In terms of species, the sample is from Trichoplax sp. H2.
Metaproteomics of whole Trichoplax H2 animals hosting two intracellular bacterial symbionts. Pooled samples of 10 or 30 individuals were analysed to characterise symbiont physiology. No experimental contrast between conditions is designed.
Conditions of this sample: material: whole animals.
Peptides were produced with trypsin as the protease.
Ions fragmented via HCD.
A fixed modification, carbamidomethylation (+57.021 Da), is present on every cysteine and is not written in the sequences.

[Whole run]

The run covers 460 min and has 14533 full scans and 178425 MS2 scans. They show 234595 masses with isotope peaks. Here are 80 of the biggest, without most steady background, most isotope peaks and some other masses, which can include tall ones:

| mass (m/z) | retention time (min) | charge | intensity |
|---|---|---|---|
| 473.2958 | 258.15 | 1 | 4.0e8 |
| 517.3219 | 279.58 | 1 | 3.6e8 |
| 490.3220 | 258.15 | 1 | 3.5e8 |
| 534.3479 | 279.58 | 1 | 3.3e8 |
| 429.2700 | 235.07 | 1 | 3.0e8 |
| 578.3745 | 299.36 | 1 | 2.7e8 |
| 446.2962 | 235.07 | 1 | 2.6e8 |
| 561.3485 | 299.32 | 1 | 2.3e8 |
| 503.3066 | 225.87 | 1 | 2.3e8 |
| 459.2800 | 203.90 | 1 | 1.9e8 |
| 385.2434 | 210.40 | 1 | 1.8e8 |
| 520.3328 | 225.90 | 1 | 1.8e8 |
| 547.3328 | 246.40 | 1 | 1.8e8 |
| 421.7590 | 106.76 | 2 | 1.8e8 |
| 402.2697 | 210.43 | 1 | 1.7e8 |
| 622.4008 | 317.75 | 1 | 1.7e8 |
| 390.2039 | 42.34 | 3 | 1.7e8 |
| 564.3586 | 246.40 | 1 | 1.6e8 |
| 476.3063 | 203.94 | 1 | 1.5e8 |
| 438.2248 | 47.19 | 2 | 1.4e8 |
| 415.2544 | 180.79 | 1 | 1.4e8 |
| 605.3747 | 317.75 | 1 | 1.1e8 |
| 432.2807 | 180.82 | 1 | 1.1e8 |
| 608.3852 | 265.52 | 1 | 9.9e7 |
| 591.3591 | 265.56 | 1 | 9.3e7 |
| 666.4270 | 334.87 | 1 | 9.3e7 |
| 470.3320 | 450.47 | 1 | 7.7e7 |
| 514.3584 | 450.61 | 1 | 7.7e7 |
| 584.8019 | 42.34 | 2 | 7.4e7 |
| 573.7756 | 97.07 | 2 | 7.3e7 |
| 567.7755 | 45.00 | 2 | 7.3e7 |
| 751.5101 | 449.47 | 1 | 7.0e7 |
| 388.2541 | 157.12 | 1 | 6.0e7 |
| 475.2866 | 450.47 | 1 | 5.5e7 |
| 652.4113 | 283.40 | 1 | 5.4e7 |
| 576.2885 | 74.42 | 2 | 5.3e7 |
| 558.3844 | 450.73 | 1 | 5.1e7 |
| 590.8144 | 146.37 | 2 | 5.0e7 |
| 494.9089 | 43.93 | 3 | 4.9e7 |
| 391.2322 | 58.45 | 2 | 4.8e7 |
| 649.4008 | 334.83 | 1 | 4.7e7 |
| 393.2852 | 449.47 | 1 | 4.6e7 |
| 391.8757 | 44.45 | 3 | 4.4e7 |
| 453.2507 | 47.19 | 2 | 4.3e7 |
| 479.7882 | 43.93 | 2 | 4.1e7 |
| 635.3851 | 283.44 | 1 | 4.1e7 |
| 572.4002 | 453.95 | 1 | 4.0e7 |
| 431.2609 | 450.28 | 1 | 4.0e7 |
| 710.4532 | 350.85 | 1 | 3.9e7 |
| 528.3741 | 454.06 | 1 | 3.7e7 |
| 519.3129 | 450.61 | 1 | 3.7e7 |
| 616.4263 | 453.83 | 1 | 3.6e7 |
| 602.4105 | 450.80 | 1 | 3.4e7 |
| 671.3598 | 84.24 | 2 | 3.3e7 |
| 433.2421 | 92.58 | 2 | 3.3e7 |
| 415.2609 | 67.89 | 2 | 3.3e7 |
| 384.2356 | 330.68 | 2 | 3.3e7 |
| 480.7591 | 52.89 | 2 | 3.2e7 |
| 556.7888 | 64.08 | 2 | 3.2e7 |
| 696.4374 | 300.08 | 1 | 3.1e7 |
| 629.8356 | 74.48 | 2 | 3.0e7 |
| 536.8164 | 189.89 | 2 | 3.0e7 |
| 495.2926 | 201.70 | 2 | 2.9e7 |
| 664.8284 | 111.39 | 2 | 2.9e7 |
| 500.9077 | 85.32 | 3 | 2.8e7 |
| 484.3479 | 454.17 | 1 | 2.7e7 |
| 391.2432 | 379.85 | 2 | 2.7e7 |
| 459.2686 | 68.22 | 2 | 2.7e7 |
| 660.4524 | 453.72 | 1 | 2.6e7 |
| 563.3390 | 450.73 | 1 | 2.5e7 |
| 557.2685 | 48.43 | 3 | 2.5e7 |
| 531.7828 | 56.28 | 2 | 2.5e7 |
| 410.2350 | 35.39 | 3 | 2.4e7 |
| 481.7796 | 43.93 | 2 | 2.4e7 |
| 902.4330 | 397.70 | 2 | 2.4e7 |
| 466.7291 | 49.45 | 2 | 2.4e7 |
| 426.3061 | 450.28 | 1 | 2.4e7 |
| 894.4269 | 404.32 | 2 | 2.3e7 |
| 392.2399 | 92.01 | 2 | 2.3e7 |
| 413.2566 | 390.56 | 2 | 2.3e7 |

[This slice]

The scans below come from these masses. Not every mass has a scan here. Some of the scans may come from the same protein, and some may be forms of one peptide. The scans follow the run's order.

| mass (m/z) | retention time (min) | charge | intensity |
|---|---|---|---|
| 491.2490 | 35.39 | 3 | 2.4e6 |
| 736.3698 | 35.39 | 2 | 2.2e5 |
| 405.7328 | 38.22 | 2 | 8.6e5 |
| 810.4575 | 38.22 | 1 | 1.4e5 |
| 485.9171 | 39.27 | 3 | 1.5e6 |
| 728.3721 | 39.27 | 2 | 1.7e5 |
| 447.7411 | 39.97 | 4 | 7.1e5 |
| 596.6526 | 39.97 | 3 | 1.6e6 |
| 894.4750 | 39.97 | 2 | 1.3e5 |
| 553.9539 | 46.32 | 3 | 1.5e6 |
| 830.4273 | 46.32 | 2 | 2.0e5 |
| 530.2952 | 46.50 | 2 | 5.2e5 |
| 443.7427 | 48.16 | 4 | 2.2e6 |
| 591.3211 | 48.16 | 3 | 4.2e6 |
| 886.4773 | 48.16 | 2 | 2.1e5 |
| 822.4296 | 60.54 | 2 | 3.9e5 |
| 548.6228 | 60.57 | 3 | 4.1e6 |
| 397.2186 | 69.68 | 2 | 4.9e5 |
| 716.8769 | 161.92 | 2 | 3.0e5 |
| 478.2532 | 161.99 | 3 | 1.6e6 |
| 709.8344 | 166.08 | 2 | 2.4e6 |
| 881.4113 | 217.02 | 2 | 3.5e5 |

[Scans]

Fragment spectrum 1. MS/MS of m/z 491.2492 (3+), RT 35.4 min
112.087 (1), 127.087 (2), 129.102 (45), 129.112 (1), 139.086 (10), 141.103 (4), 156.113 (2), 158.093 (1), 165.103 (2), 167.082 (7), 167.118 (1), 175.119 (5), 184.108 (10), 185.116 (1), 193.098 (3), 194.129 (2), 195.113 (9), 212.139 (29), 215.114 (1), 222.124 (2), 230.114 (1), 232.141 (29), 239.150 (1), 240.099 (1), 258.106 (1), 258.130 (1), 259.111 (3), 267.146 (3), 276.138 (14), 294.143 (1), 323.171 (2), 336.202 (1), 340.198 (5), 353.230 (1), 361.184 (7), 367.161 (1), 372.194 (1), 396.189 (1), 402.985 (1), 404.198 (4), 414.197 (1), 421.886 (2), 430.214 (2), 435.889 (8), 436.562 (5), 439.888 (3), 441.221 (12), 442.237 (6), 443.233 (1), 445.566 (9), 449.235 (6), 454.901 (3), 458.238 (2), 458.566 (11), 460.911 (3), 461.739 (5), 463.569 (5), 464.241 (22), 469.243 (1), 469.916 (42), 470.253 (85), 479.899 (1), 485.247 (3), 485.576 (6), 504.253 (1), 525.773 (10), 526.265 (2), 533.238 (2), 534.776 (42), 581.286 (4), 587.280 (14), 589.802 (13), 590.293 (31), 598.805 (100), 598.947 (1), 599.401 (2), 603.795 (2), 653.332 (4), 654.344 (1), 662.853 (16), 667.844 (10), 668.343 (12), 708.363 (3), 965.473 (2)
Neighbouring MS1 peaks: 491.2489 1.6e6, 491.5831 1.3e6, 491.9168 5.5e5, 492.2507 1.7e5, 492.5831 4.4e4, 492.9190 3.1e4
Call: M(ox)KQEPVRPEEGR, 99%
Identified fragments:
ion	m/z
y10^2+	598.805
y8^2+	470.253
y9^2+	534.776
parent-64^3+	469.916
y10-17^2+	590.293
y2	232.141
b2-64	212.139
y11^2+	662.853
y5	587.280
b2	276.138
y10-18^2+	589.802
y9-18^2+	525.773
y3	361.184
y11^3+	442.237
parent-17^3+	485.576
y1	175.119
y8-17^2+	461.739
b3-64	340.198
b3	404.198
parent-18^3+	485.247
int(PVRPEE)	708.363
b2-17	259.111
y9-17^2+	526.265
b4	533.238
b2-18	258.130
immonium R-17	112.087
immonium R	129.112
y11-17^2+	654.344
y2-17	215.114
int(PVR)	353.230
y5^2+	294.143
y6^2+	372.194
y1-17	158.093
b4-64	469.243
b7^2+	443.233

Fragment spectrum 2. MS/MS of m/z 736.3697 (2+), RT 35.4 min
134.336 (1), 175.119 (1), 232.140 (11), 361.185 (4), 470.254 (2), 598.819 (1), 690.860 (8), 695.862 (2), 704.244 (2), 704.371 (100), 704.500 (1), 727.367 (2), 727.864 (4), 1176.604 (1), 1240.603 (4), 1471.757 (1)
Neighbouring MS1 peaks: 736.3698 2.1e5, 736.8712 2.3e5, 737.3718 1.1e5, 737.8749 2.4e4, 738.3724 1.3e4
The same neutral mass as scan 1, at another charge and at about the same time. The peaks in common include scan 1's y1, y2, y3 and y8^2+.
Call: M(ox)KQEPVRPEEGR, 90%
Identified fragments:
ion	m/z
parent-64^2+	704.371
y2	232.140
y3	361.185
parent-17^2+	727.864
b10	1240.603
y8^2+	470.254
parent-18^2+	727.367
y1	175.119
b10-64	1176.604

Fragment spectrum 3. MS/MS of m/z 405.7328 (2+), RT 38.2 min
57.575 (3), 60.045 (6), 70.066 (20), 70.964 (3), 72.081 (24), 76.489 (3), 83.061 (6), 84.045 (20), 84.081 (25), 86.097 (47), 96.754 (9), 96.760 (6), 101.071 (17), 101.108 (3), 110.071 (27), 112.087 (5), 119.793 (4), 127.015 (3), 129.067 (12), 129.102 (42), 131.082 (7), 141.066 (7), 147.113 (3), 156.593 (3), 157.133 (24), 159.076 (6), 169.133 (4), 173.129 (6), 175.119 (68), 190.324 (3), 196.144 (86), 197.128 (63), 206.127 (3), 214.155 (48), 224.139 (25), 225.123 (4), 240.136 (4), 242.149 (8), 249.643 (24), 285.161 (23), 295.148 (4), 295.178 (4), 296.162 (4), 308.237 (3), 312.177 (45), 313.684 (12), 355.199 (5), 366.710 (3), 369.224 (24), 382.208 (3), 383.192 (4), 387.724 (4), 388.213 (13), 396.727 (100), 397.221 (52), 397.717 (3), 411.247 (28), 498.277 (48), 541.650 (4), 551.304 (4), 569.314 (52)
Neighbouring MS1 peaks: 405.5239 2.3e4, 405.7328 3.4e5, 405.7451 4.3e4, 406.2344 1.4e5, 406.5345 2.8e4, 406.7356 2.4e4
Call: QLASVHR, 99%
Identified fragments:
ion	m/z
parent-18^2+	396.727
y1	175.119
parent-17^2+	397.221
y5	569.314
y4	498.277
a2	214.155
immonium L/I	86.097
y2	312.177
y3	411.247
immonium H	110.071
b2-18	224.139
y4^2+	249.643
immonium V	72.081
y5^2+	285.161
immonium Q-17	84.045
a1	101.071
b2	242.149
int(AS-28)	131.082
int(AS-18)	141.066
immonium S	60.045
int(AS)	159.076
immonium R-17	112.087
y2-17	295.148
b2-17	225.123
y5-18	551.304
b3-18	295.178
b4-17	383.192
b3-17	296.162
b4-18	382.208

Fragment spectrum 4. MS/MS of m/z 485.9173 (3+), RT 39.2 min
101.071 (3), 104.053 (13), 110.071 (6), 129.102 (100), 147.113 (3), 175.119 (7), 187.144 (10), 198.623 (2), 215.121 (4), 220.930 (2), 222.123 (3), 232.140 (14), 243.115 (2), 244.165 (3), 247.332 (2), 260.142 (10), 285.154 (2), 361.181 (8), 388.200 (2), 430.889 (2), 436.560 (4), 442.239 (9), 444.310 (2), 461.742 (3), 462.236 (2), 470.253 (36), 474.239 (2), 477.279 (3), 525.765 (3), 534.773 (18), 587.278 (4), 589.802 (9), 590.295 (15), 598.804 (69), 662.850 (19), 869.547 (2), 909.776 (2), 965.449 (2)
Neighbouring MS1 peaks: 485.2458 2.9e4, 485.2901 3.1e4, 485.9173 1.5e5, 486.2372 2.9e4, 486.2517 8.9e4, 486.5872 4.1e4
Against scan 2, this peptide measures about 15.99 Da lighter. Shared peaks include that scan's y1, y2, y3 and y8^2+.
Call: MKQEPVRPEEGR, 99%
Identified fragments:
ion	m/z
y10^2+	598.804
y8^2+	470.253
y11^2+	662.850
y9^2+	534.773
y10-17^2+	590.295
y2	232.140
immonium M	104.053
b2	260.142
y10-18^2+	589.802
y11^3+	442.239
y3	361.181
y1	175.119
y5	587.278
y8-17^2+	461.742
y9-18^2+	525.765
immonium Q	101.071
b3	388.200
b2-17	243.115

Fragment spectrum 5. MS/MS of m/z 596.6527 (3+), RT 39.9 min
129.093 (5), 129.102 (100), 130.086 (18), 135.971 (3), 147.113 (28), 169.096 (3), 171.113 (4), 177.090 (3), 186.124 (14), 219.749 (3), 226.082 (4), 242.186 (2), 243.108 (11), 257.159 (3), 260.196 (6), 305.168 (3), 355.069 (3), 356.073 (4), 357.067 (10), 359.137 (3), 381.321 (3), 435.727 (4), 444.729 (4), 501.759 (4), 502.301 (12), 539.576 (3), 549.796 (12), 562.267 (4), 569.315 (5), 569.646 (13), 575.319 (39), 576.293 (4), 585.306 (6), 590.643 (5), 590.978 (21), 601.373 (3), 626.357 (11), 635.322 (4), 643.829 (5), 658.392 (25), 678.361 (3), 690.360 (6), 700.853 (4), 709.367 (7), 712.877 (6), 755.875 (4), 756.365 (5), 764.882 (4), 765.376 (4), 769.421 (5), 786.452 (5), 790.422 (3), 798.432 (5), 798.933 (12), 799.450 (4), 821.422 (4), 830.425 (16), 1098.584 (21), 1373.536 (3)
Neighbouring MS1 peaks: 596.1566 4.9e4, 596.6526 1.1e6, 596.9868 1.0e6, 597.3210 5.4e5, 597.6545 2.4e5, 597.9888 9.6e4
Call: KGATM(ox)GKPTNQGVNQLK, 99%
Identified fragments:
ion	m/z
y1-18	129.102
parent-64^3+	575.319
y1	147.113
y6	658.392
parent-17^3+	590.978
y10	1098.584
y1-17	130.086
y16^2+	830.425
b2	186.124
y4	502.301
y10^2+	549.796
int(NQ)	243.108
b7-64	626.357
y2	260.196
b7	690.360
y7	786.452
b15-17^2+	756.365
y7-17	769.421
y16-64^2+	798.432
parent-18^3+	590.643
b13^2+	643.829
b14^2+	700.853
b15-18^2+	755.875
b9^2+	444.729
b16^2+	821.422
b6	562.267
b13-17^2+	635.322
b10^2+	501.759
b15^2+	764.882
b9-18^2+	435.727
y5	601.373
b3	257.159
b2-17	169.096
y2-18	242.186

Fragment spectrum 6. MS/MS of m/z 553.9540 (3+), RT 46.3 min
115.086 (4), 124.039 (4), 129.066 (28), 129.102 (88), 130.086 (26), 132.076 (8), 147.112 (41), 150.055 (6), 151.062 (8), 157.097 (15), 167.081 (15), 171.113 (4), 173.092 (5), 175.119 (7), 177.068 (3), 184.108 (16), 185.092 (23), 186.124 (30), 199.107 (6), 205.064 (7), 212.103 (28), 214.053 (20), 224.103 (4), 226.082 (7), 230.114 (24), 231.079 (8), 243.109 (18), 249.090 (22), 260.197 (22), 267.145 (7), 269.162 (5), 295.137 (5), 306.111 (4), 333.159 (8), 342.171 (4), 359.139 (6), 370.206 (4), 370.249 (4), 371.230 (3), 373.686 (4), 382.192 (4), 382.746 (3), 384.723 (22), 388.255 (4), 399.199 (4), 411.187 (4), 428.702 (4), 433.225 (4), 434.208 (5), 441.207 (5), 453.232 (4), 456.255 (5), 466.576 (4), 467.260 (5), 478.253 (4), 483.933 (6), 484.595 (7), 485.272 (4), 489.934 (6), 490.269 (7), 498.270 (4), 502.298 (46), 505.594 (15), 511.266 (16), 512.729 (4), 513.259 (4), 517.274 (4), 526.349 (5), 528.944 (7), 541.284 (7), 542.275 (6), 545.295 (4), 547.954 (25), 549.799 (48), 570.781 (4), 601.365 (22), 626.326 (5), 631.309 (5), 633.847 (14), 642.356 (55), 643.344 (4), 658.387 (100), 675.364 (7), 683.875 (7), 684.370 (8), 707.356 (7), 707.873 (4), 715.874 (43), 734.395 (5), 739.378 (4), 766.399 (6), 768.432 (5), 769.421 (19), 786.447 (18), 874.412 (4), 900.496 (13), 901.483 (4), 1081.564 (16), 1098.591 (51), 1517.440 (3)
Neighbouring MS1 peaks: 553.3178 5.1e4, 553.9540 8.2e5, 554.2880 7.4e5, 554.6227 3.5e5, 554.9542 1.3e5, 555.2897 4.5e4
Compared with scan 5, this peptide measures about 128.10 Da lighter. The peaks in common include that scan's y1, y2, y4, y5, y6, y7, y10 and y10^2+. Shifted by that mass: scan 5's b3 to 129.066 (b2 here).
Call: GATM(ox)GKPTNQGVNQLK, 99%
Identified fragments:
ion	m/z
y6	658.387
y1-18	129.102
y12^2+	642.356
y10	1098.591
y10^2+	549.799
y4	502.298
y13^2+	715.874
y1	147.112
int(GK)	186.124
b2	129.066
b3-18	212.103
y1-17	130.086
parent-18^3+	547.954
b3	230.114
y2	260.197
y5	601.365
int(TM(ox))	249.090
y7-17	769.421
y7	786.447
int(NQ)	243.109
y10-17	1081.564
y14^3+	511.266
int(GV)	157.097
y12-17^2+	633.847
y8	900.496
int(M(ox)GK)	333.159
int(TM(ox)-18)	231.079
int(M(ox)G)	205.064
y13-17^2+	707.356
y13-64^2+	683.875
y10-17^2+	541.284
b4-18	359.139
y14^2+	766.399
int(PT)	199.107
y14-64^2+	734.395
int(TM(ox)GK)	434.208
int(AT)	173.092
int(PTNQ)	441.207
b12-18^2+	570.781
b6-64	498.270
y3	388.255
b9-18^2+	428.702
int(NQGV)	399.199
b9	874.412
y4-17	485.272
int(TM(ox)G)	306.111
int(PT-28)	171.113
y3-17	371.230
int(M(ox)G-28)	177.068

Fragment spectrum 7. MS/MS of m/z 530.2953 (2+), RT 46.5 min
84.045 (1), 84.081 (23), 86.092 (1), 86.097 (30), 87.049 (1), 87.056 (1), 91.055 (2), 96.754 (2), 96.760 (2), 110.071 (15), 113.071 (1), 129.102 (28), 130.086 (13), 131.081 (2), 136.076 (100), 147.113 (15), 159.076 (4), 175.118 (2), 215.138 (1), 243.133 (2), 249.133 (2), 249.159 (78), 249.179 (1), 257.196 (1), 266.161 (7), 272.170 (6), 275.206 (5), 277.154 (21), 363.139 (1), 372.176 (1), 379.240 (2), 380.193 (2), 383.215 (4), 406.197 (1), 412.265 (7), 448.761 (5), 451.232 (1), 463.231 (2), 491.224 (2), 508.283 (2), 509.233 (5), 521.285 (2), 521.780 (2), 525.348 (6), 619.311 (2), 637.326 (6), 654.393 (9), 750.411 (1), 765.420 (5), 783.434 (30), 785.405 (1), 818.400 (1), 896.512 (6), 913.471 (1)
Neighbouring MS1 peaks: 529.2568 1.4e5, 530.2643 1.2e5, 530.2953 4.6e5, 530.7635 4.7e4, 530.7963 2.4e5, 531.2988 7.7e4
Call: YLEELHKK, 99%
Identified fragments:
ion	m/z
immonium Y	136.076
a2	249.159
y6	783.434
immonium L/I	86.097
y1-18	129.102
immonium K-17	84.081
b2	277.154
y1	147.113
immonium H	110.071
y1-17	130.086
y5	654.393
y3	412.265
int(HK)	266.161
y7	896.512
y4	525.348
y7^2+	448.761
y6-18	765.420
y2	275.206
int(EELH)	509.233
y6-18^2+	383.215
parent-17^2+	521.780
parent-18^2+	521.285
int(ELH)	380.193
int(ELHK)	508.283
int(LE)	243.133
int(LEE)	372.176
int(LE-28)	215.138
b7	913.471
b3	406.197
immonium E-18	84.045
y2-18	257.196

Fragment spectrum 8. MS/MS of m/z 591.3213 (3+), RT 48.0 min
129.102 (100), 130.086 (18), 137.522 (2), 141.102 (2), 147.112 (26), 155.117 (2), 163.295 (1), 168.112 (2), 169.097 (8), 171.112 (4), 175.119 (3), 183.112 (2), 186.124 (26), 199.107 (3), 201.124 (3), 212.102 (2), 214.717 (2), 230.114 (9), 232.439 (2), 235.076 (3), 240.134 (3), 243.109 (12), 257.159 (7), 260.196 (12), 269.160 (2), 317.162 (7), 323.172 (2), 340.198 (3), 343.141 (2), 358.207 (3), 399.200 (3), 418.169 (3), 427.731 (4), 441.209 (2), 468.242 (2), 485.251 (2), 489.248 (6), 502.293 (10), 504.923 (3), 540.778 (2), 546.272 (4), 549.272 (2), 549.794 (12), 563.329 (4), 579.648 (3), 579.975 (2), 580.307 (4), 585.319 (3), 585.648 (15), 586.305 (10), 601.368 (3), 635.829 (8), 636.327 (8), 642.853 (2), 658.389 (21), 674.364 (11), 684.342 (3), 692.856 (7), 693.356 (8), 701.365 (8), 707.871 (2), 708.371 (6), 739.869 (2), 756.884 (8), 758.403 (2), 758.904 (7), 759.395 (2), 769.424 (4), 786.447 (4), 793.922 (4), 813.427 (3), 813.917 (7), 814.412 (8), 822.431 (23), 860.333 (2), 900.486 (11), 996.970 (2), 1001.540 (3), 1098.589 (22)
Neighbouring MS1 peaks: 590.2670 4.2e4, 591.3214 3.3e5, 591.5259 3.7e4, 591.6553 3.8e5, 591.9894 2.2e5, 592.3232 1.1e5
Compared with scan 5, this peptide measures about 15.99 Da lighter. The peaks in common include scan 5's y1, y2, y4, y5, y6, y7, y10 and y10^2+. Shifted by that mass, divided by the ion's charge: scan 5's b6 to 546.272, b7 to 674.364, b13^2+ to 635.829, b14^2+ to 692.856, b15^2+ to 756.884.
Call: KGATMGKPTNQGVNQLK, 99%
Identified fragments:
ion	m/z
y1-18	129.102
b2	186.124
y1	147.112
y16^2+	822.431
y10	1098.589
y6	658.389
y1-17	130.086
parent-17^3+	585.648
int(NQ)	243.109
y2	260.196
y10^2+	549.794
b7	674.364
y8	900.486
y4	502.293
b12^2+	586.305
int(GAT)	230.114
b13^2+ iso1	636.327
b14^2+ iso1	693.356
b13^2+	635.829
y16-17^2+ iso1	814.412
b15^2+	756.884
b2-17	169.097
int(MGK)	317.162
b14^2+	692.856
b3	257.159
y16-17^2+	813.917
b5	489.248
b6	546.272
y7	786.447
y7-17	769.424
b9-18^2+	427.731
int(PT-28)	171.112
y15^2+	793.922
b16^2+	813.427
int(PT)	199.107
b14-17^2+	684.342
y5	601.368
b3-17	240.134
parent-18^3+	585.319
b4-18	340.198
int(NQGV)	399.200
y9	1001.540
b4	358.207
y14^2+	758.403
int(GAT-18)	212.102
int(PTNQ)	441.209
b11-17^2+	549.272
y13^2+	707.871
b2-18	168.112
b10-17^2+	485.251

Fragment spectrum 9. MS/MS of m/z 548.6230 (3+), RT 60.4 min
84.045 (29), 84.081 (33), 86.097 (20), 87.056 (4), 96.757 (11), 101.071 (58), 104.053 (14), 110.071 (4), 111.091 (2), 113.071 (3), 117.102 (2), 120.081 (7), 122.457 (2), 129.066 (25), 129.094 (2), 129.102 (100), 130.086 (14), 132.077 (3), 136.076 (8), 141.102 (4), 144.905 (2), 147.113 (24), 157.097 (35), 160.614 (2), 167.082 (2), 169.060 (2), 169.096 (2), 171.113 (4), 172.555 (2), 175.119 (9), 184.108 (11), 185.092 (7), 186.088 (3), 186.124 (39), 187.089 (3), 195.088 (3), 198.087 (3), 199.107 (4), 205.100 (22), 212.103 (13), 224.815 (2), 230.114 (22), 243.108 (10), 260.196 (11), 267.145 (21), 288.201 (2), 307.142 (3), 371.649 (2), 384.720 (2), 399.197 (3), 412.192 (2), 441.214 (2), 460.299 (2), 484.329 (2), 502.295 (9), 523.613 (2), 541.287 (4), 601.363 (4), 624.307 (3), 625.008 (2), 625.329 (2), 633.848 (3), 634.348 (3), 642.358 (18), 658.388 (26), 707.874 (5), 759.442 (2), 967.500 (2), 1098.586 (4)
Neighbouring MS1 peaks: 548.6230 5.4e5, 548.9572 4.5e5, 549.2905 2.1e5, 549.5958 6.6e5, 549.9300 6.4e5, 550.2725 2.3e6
Against scan 6, the neutral mass is about 15.99 Da lighter. The peaks in common include scan 6's b3, y1, y2, y4, y5, y6, y10 and y12^2+. Moved by the same mass, divided by the ion's charge: that scan's y13^2+ to 707.874.
Call: GATMGKPTNQGVNQLK, 99%
Identified fragments:
ion	m/z
y1-18	129.102
a2	101.071
immonium K-17	84.081
immonium Q-17	84.045
y6	658.388
b2	129.066
y1	147.113
b3	230.114
immonium L/I	86.097
y12^2+	642.358
y1-17	130.086
immonium M	104.053
b3-18	212.103
y2	260.196
y4	502.295
y13^2+	707.874
y10-17^2+	541.287
immonium N	87.056
y10	1098.586
y5	601.363
y12-17^2+ iso1	634.348
y12-17^2+	633.848
int(NQGV)	399.197

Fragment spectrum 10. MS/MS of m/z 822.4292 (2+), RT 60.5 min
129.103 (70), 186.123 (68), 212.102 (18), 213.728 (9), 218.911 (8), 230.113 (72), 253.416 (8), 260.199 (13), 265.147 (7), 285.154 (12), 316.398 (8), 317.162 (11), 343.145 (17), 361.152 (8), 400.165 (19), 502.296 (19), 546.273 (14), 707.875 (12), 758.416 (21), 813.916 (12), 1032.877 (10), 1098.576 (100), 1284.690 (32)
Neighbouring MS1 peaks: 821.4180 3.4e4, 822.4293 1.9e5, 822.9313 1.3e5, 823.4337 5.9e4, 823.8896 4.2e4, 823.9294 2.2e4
The same neutral mass as scan 9, in a different charge state and at about the same time. Recurring here: scan 9's b3, y2, y4, y10 and y13^2+.
Call: GATMGKPTNQGVNQLK, 90%
Identified fragments:
ion	m/z
y10	1098.576
b3	230.113
y1-18	129.103
int(GK)	186.123
y4	502.296
b5-18	400.165
b3-18	212.102
b4-18	343.145
b6	546.273
y2	260.199
int(QGV)	285.154
parent-17^2+	813.916
y13^2+	707.875
int(MGK)	317.162
b4	361.152

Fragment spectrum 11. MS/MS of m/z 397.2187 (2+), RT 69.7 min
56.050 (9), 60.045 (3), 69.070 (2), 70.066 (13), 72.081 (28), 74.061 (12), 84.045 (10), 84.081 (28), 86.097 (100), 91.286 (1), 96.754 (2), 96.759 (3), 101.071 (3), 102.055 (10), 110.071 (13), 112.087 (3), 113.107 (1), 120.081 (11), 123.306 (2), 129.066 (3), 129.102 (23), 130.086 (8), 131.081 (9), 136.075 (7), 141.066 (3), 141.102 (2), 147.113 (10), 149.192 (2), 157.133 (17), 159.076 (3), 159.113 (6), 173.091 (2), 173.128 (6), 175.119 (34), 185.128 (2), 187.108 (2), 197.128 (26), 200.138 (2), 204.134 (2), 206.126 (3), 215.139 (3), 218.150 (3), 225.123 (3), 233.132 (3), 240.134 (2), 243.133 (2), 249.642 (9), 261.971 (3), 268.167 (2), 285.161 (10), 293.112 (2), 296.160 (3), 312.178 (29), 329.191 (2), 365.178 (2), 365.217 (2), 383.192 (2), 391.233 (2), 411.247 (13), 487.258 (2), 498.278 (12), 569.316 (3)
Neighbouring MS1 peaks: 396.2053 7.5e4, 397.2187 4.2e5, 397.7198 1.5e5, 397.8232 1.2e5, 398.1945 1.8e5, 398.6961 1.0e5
Compared with scan 3, this peptide measures about 17.03 Da lighter. The peaks in common include scan 3's y1, y2, y3, y4, y4^2+, y5 and y5^2+. Moved by the same mass: that scan's b2 to 225.123.
Call: (pyro)-QLASVHR, 98%
Identified fragments:
ion	m/z
immonium L/I	86.097
y1	175.119
y2	312.178
immonium V	72.081
a2	197.128
int(LA-28)	157.133
immonium H	110.071
y3	411.247
y4	498.278
y5^2+	285.161
a1	84.045
y4^2+	249.642
int(AS-28)	131.081
int(SV-28)	159.113
y5	569.316
b3	296.160
b2	225.123
int(AS-18)	141.066
immonium R-17	112.087
immonium Q	101.071
int(AS)	159.076
immonium S	60.045
int(LA)	185.128
b4	383.192
b4-18	365.178
int(SV)	187.108
a3	268.167

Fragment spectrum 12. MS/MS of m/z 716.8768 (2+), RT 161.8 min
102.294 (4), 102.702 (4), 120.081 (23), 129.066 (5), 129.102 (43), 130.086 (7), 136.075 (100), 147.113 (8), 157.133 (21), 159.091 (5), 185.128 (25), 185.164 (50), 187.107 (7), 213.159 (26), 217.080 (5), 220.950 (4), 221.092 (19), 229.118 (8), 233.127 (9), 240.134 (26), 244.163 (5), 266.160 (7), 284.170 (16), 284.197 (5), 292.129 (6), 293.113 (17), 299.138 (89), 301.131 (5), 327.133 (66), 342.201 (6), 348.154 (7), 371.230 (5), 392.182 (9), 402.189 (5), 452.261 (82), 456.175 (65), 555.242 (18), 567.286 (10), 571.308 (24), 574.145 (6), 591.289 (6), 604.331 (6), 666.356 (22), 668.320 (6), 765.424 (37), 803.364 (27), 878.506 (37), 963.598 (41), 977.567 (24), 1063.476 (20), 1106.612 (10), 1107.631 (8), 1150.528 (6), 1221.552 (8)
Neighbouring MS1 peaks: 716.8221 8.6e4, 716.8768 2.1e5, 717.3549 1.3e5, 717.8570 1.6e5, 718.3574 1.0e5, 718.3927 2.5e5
Call: YYEVIVVDPAHK, 99%
Identified fragments:
ion	m/z
immonium Y	136.075
a2	299.138
y4	452.261
b2	327.133
b3	456.175
int(VI-28)	185.164
y1-18	129.102
y7	765.424
y8	878.506
int(VI)	213.159
y9	977.567
y6	666.356
b4	555.242
int(YE)	293.113
y2	284.170
y10	1106.612
y5	567.286
int(YEV)	392.182
y1	147.113
int(EV)	229.118
y2-18	266.160
y1-17	130.086
int(EVI)	342.201
b5	668.320

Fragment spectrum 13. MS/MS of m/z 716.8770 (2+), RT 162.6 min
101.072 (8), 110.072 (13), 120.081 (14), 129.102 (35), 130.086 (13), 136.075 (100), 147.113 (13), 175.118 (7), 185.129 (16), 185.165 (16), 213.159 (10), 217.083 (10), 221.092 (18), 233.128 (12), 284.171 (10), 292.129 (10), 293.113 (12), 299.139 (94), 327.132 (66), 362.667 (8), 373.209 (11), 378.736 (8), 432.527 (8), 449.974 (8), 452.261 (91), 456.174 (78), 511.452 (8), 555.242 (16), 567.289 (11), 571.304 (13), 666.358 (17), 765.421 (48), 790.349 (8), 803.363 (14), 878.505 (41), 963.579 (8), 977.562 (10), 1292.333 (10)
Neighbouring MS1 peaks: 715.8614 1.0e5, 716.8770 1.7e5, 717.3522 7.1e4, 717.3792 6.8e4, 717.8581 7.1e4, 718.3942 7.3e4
The same precursor as scan 12. Shared peaks include scan 12's y1, y2, y4, y5, y6, y7, y8 and y9.
Call: YYEVIVVDPAHK, 99%
Identified fragments:
ion	m/z
immonium Y	136.075
a2	299.139
y4	452.261
b3	456.174
b2	327.132
y7	765.421
y8	878.505
y1-18	129.102
y6	666.358
b4	555.242
int(VI-28)	185.165
y1	147.113
y1-17	130.086
immonium H	110.072
int(YE)	293.113
y5	567.289
y9	977.562
y2	284.171
int(VI)	213.159

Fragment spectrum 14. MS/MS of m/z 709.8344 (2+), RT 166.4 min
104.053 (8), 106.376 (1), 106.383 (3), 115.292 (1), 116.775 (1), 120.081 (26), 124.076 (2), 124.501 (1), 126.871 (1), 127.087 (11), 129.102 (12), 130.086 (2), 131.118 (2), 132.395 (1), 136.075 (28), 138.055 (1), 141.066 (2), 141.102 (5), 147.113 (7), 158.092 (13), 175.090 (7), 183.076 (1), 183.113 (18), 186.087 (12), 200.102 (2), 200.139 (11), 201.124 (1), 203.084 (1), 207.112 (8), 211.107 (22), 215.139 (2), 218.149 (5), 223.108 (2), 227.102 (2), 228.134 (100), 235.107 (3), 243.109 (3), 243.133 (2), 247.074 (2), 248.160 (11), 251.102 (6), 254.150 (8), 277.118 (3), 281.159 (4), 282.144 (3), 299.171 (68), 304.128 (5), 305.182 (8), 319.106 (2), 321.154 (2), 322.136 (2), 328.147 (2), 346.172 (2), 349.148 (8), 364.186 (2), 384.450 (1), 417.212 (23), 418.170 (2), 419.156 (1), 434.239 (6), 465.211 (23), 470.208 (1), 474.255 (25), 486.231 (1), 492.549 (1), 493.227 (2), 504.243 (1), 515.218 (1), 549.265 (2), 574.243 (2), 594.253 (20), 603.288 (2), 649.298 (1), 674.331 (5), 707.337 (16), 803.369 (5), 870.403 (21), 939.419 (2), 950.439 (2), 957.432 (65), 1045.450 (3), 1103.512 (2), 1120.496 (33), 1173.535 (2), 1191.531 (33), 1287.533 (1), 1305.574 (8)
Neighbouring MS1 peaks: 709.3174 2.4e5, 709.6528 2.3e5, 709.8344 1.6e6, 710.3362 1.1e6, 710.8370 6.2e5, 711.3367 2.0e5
Call: INAYSYLECSAK, 99%
Identified fragments:
ion	m/z
b2	228.134
b3	299.171
y8	957.432
y9	1120.496
y10	1191.531
immonium Y	136.075
y4	465.211
b2-17	211.107
y7	870.403
y5	594.253
y6	707.337
int(NA-28)	158.092
int(NA)	186.087
y1-18	129.102
a2	200.139
int(NAY)	349.148
y3	305.182
y11	1305.574
int(AY-28)	207.112
y1	147.113
int(YS)	251.102
y2	218.149
b3-18	281.159
int(AY)	235.107
b3-17	282.144
y1-17	130.086
y8-18	939.419
int(CSA)	319.106
int(LE)	243.133
int(SYLE)	493.227
int(SYL)	364.186
int(YS-28)	223.108
b5	549.265
int(LE-28)	215.139
y2-17	201.124

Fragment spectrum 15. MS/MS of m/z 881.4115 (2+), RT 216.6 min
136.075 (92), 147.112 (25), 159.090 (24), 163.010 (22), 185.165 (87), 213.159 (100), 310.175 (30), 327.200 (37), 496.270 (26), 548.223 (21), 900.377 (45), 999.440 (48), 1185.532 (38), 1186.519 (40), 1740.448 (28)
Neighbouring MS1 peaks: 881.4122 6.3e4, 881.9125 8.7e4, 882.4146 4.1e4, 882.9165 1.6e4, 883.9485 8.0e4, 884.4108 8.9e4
Call: VLNSYWVCEDSVYK, 99%
Identified fragments:
ion	m/z
b2	213.159
immonium Y	136.075
a2	185.165
y8	999.440
y7	900.377
y9	1185.532
b3	327.200
y2	310.175
y4	496.270
y1	147.112
immonium W	159.090

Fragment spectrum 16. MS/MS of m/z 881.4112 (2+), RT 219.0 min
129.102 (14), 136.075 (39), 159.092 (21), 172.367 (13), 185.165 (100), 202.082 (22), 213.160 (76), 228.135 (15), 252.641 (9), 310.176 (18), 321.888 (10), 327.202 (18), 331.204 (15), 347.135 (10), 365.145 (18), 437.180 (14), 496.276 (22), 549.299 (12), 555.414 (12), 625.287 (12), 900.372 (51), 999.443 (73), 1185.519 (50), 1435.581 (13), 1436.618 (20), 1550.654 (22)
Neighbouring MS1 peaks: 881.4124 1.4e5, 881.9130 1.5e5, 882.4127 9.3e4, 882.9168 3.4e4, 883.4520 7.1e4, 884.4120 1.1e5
The same precursor as scan 15, but 2 min later. Recurring here: scan 15's b2, b3, y2, y4, y7, y8 and y9.
Call: VLNSYWVCEDSVYK, 99%
Identified fragments:
ion	m/z
a2	185.165
b2	213.160
y8	999.443
y7	900.372
y9	1185.519
immonium Y	136.075
y4	496.276
int(NS)	202.082
immonium W	159.092
int(NSY)	365.145
y2	310.176
b3	327.202
int(LN)	228.135
int(SYW)	437.180
y1-18	129.102
int(NSY-18)	347.135

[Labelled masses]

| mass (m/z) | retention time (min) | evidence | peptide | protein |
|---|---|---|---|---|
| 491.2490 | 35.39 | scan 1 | M(ox)KQEPVRPEEGR | Uncharacterized protein (B3RIM6) |
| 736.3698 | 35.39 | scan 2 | M(ox)KQEPVRPEEGR | Uncharacterized protein (B3RIM6) |
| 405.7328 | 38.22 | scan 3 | QLASVHR | Ribosomal protein L15 (B3RL34) |
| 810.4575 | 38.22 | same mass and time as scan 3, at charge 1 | QLASVHR | Ribosomal protein L15 (B3RL34) |
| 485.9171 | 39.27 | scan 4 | MKQEPVRPEEGR | Uncharacterized protein (B3RIM6) |
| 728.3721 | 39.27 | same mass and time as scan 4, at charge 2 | MKQEPVRPEEGR | Uncharacterized protein (B3RIM6) |
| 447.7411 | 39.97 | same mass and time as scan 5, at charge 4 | KGATM(ox)GKPTNQGVNQLK | Ribosomal protein L15 (B3RL34) |
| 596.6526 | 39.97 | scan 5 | KGATM(ox)GKPTNQGVNQLK | Ribosomal protein L15 (B3RL34) |
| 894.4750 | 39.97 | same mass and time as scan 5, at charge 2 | KGATM(ox)GKPTNQGVNQLK | Ribosomal protein L15 (B3RL34) |
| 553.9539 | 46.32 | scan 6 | GATM(ox)GKPTNQGVNQLK | Ribosomal protein L15 (B3RL34) |
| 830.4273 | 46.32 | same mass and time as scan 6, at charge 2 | GATM(ox)GKPTNQGVNQLK | Ribosomal protein L15 (B3RL34) |
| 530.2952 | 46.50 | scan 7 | YLEELHKK | Ribosomal protein L15 (B3RL34) |
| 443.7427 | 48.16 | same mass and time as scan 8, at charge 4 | KGATMGKPTNQGVNQLK | Ribosomal protein L15 (B3RL34) |
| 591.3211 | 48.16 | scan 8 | KGATMGKPTNQGVNQLK | Ribosomal protein L15 (B3RL34) |
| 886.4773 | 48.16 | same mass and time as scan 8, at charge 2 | KGATMGKPTNQGVNQLK | Ribosomal protein L15 (B3RL34) |
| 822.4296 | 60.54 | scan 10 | GATMGKPTNQGVNQLK | Ribosomal protein L15 (B3RL34) |
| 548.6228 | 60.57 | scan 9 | GATMGKPTNQGVNQLK | Ribosomal protein L15 (B3RL34) |
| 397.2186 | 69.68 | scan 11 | (pyro)-QLASVHR | Ribosomal protein L15 (B3RL34) |
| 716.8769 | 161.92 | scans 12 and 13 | YYEVIVVDPAHK | Ribosomal protein L15 (B3RL34) |
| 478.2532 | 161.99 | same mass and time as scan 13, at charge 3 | YYEVIVVDPAHK | Ribosomal protein L15 (B3RL34) |
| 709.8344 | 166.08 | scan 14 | INAYSYLECSAK | Uncharacterized protein (B3RIM6) |
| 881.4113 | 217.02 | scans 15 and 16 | VLNSYWVCEDSVYK | Ribosomal protein L15 (B3RL34) |

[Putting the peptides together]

- Scans 1, 2, 4 and 14: 2 peptides of Uncharacterized protein (TRIADDRAFT_20369, B3RIM6, Trichoplax adhaerens). These scans cover residues 134-145 and 151-162 of its 193 residues.
- Scans 3, 5, 6, 7, 8, 9, 10, 11, 12, 13, 15 and 16: 6 peptides of Ribosomal protein L15 (TRIADDRAFT_63178, B3RL34, Trichoplax adhaerens). These scans cover residues 6-13, 32-38, 77-93 and 115-140 of its 204 residues.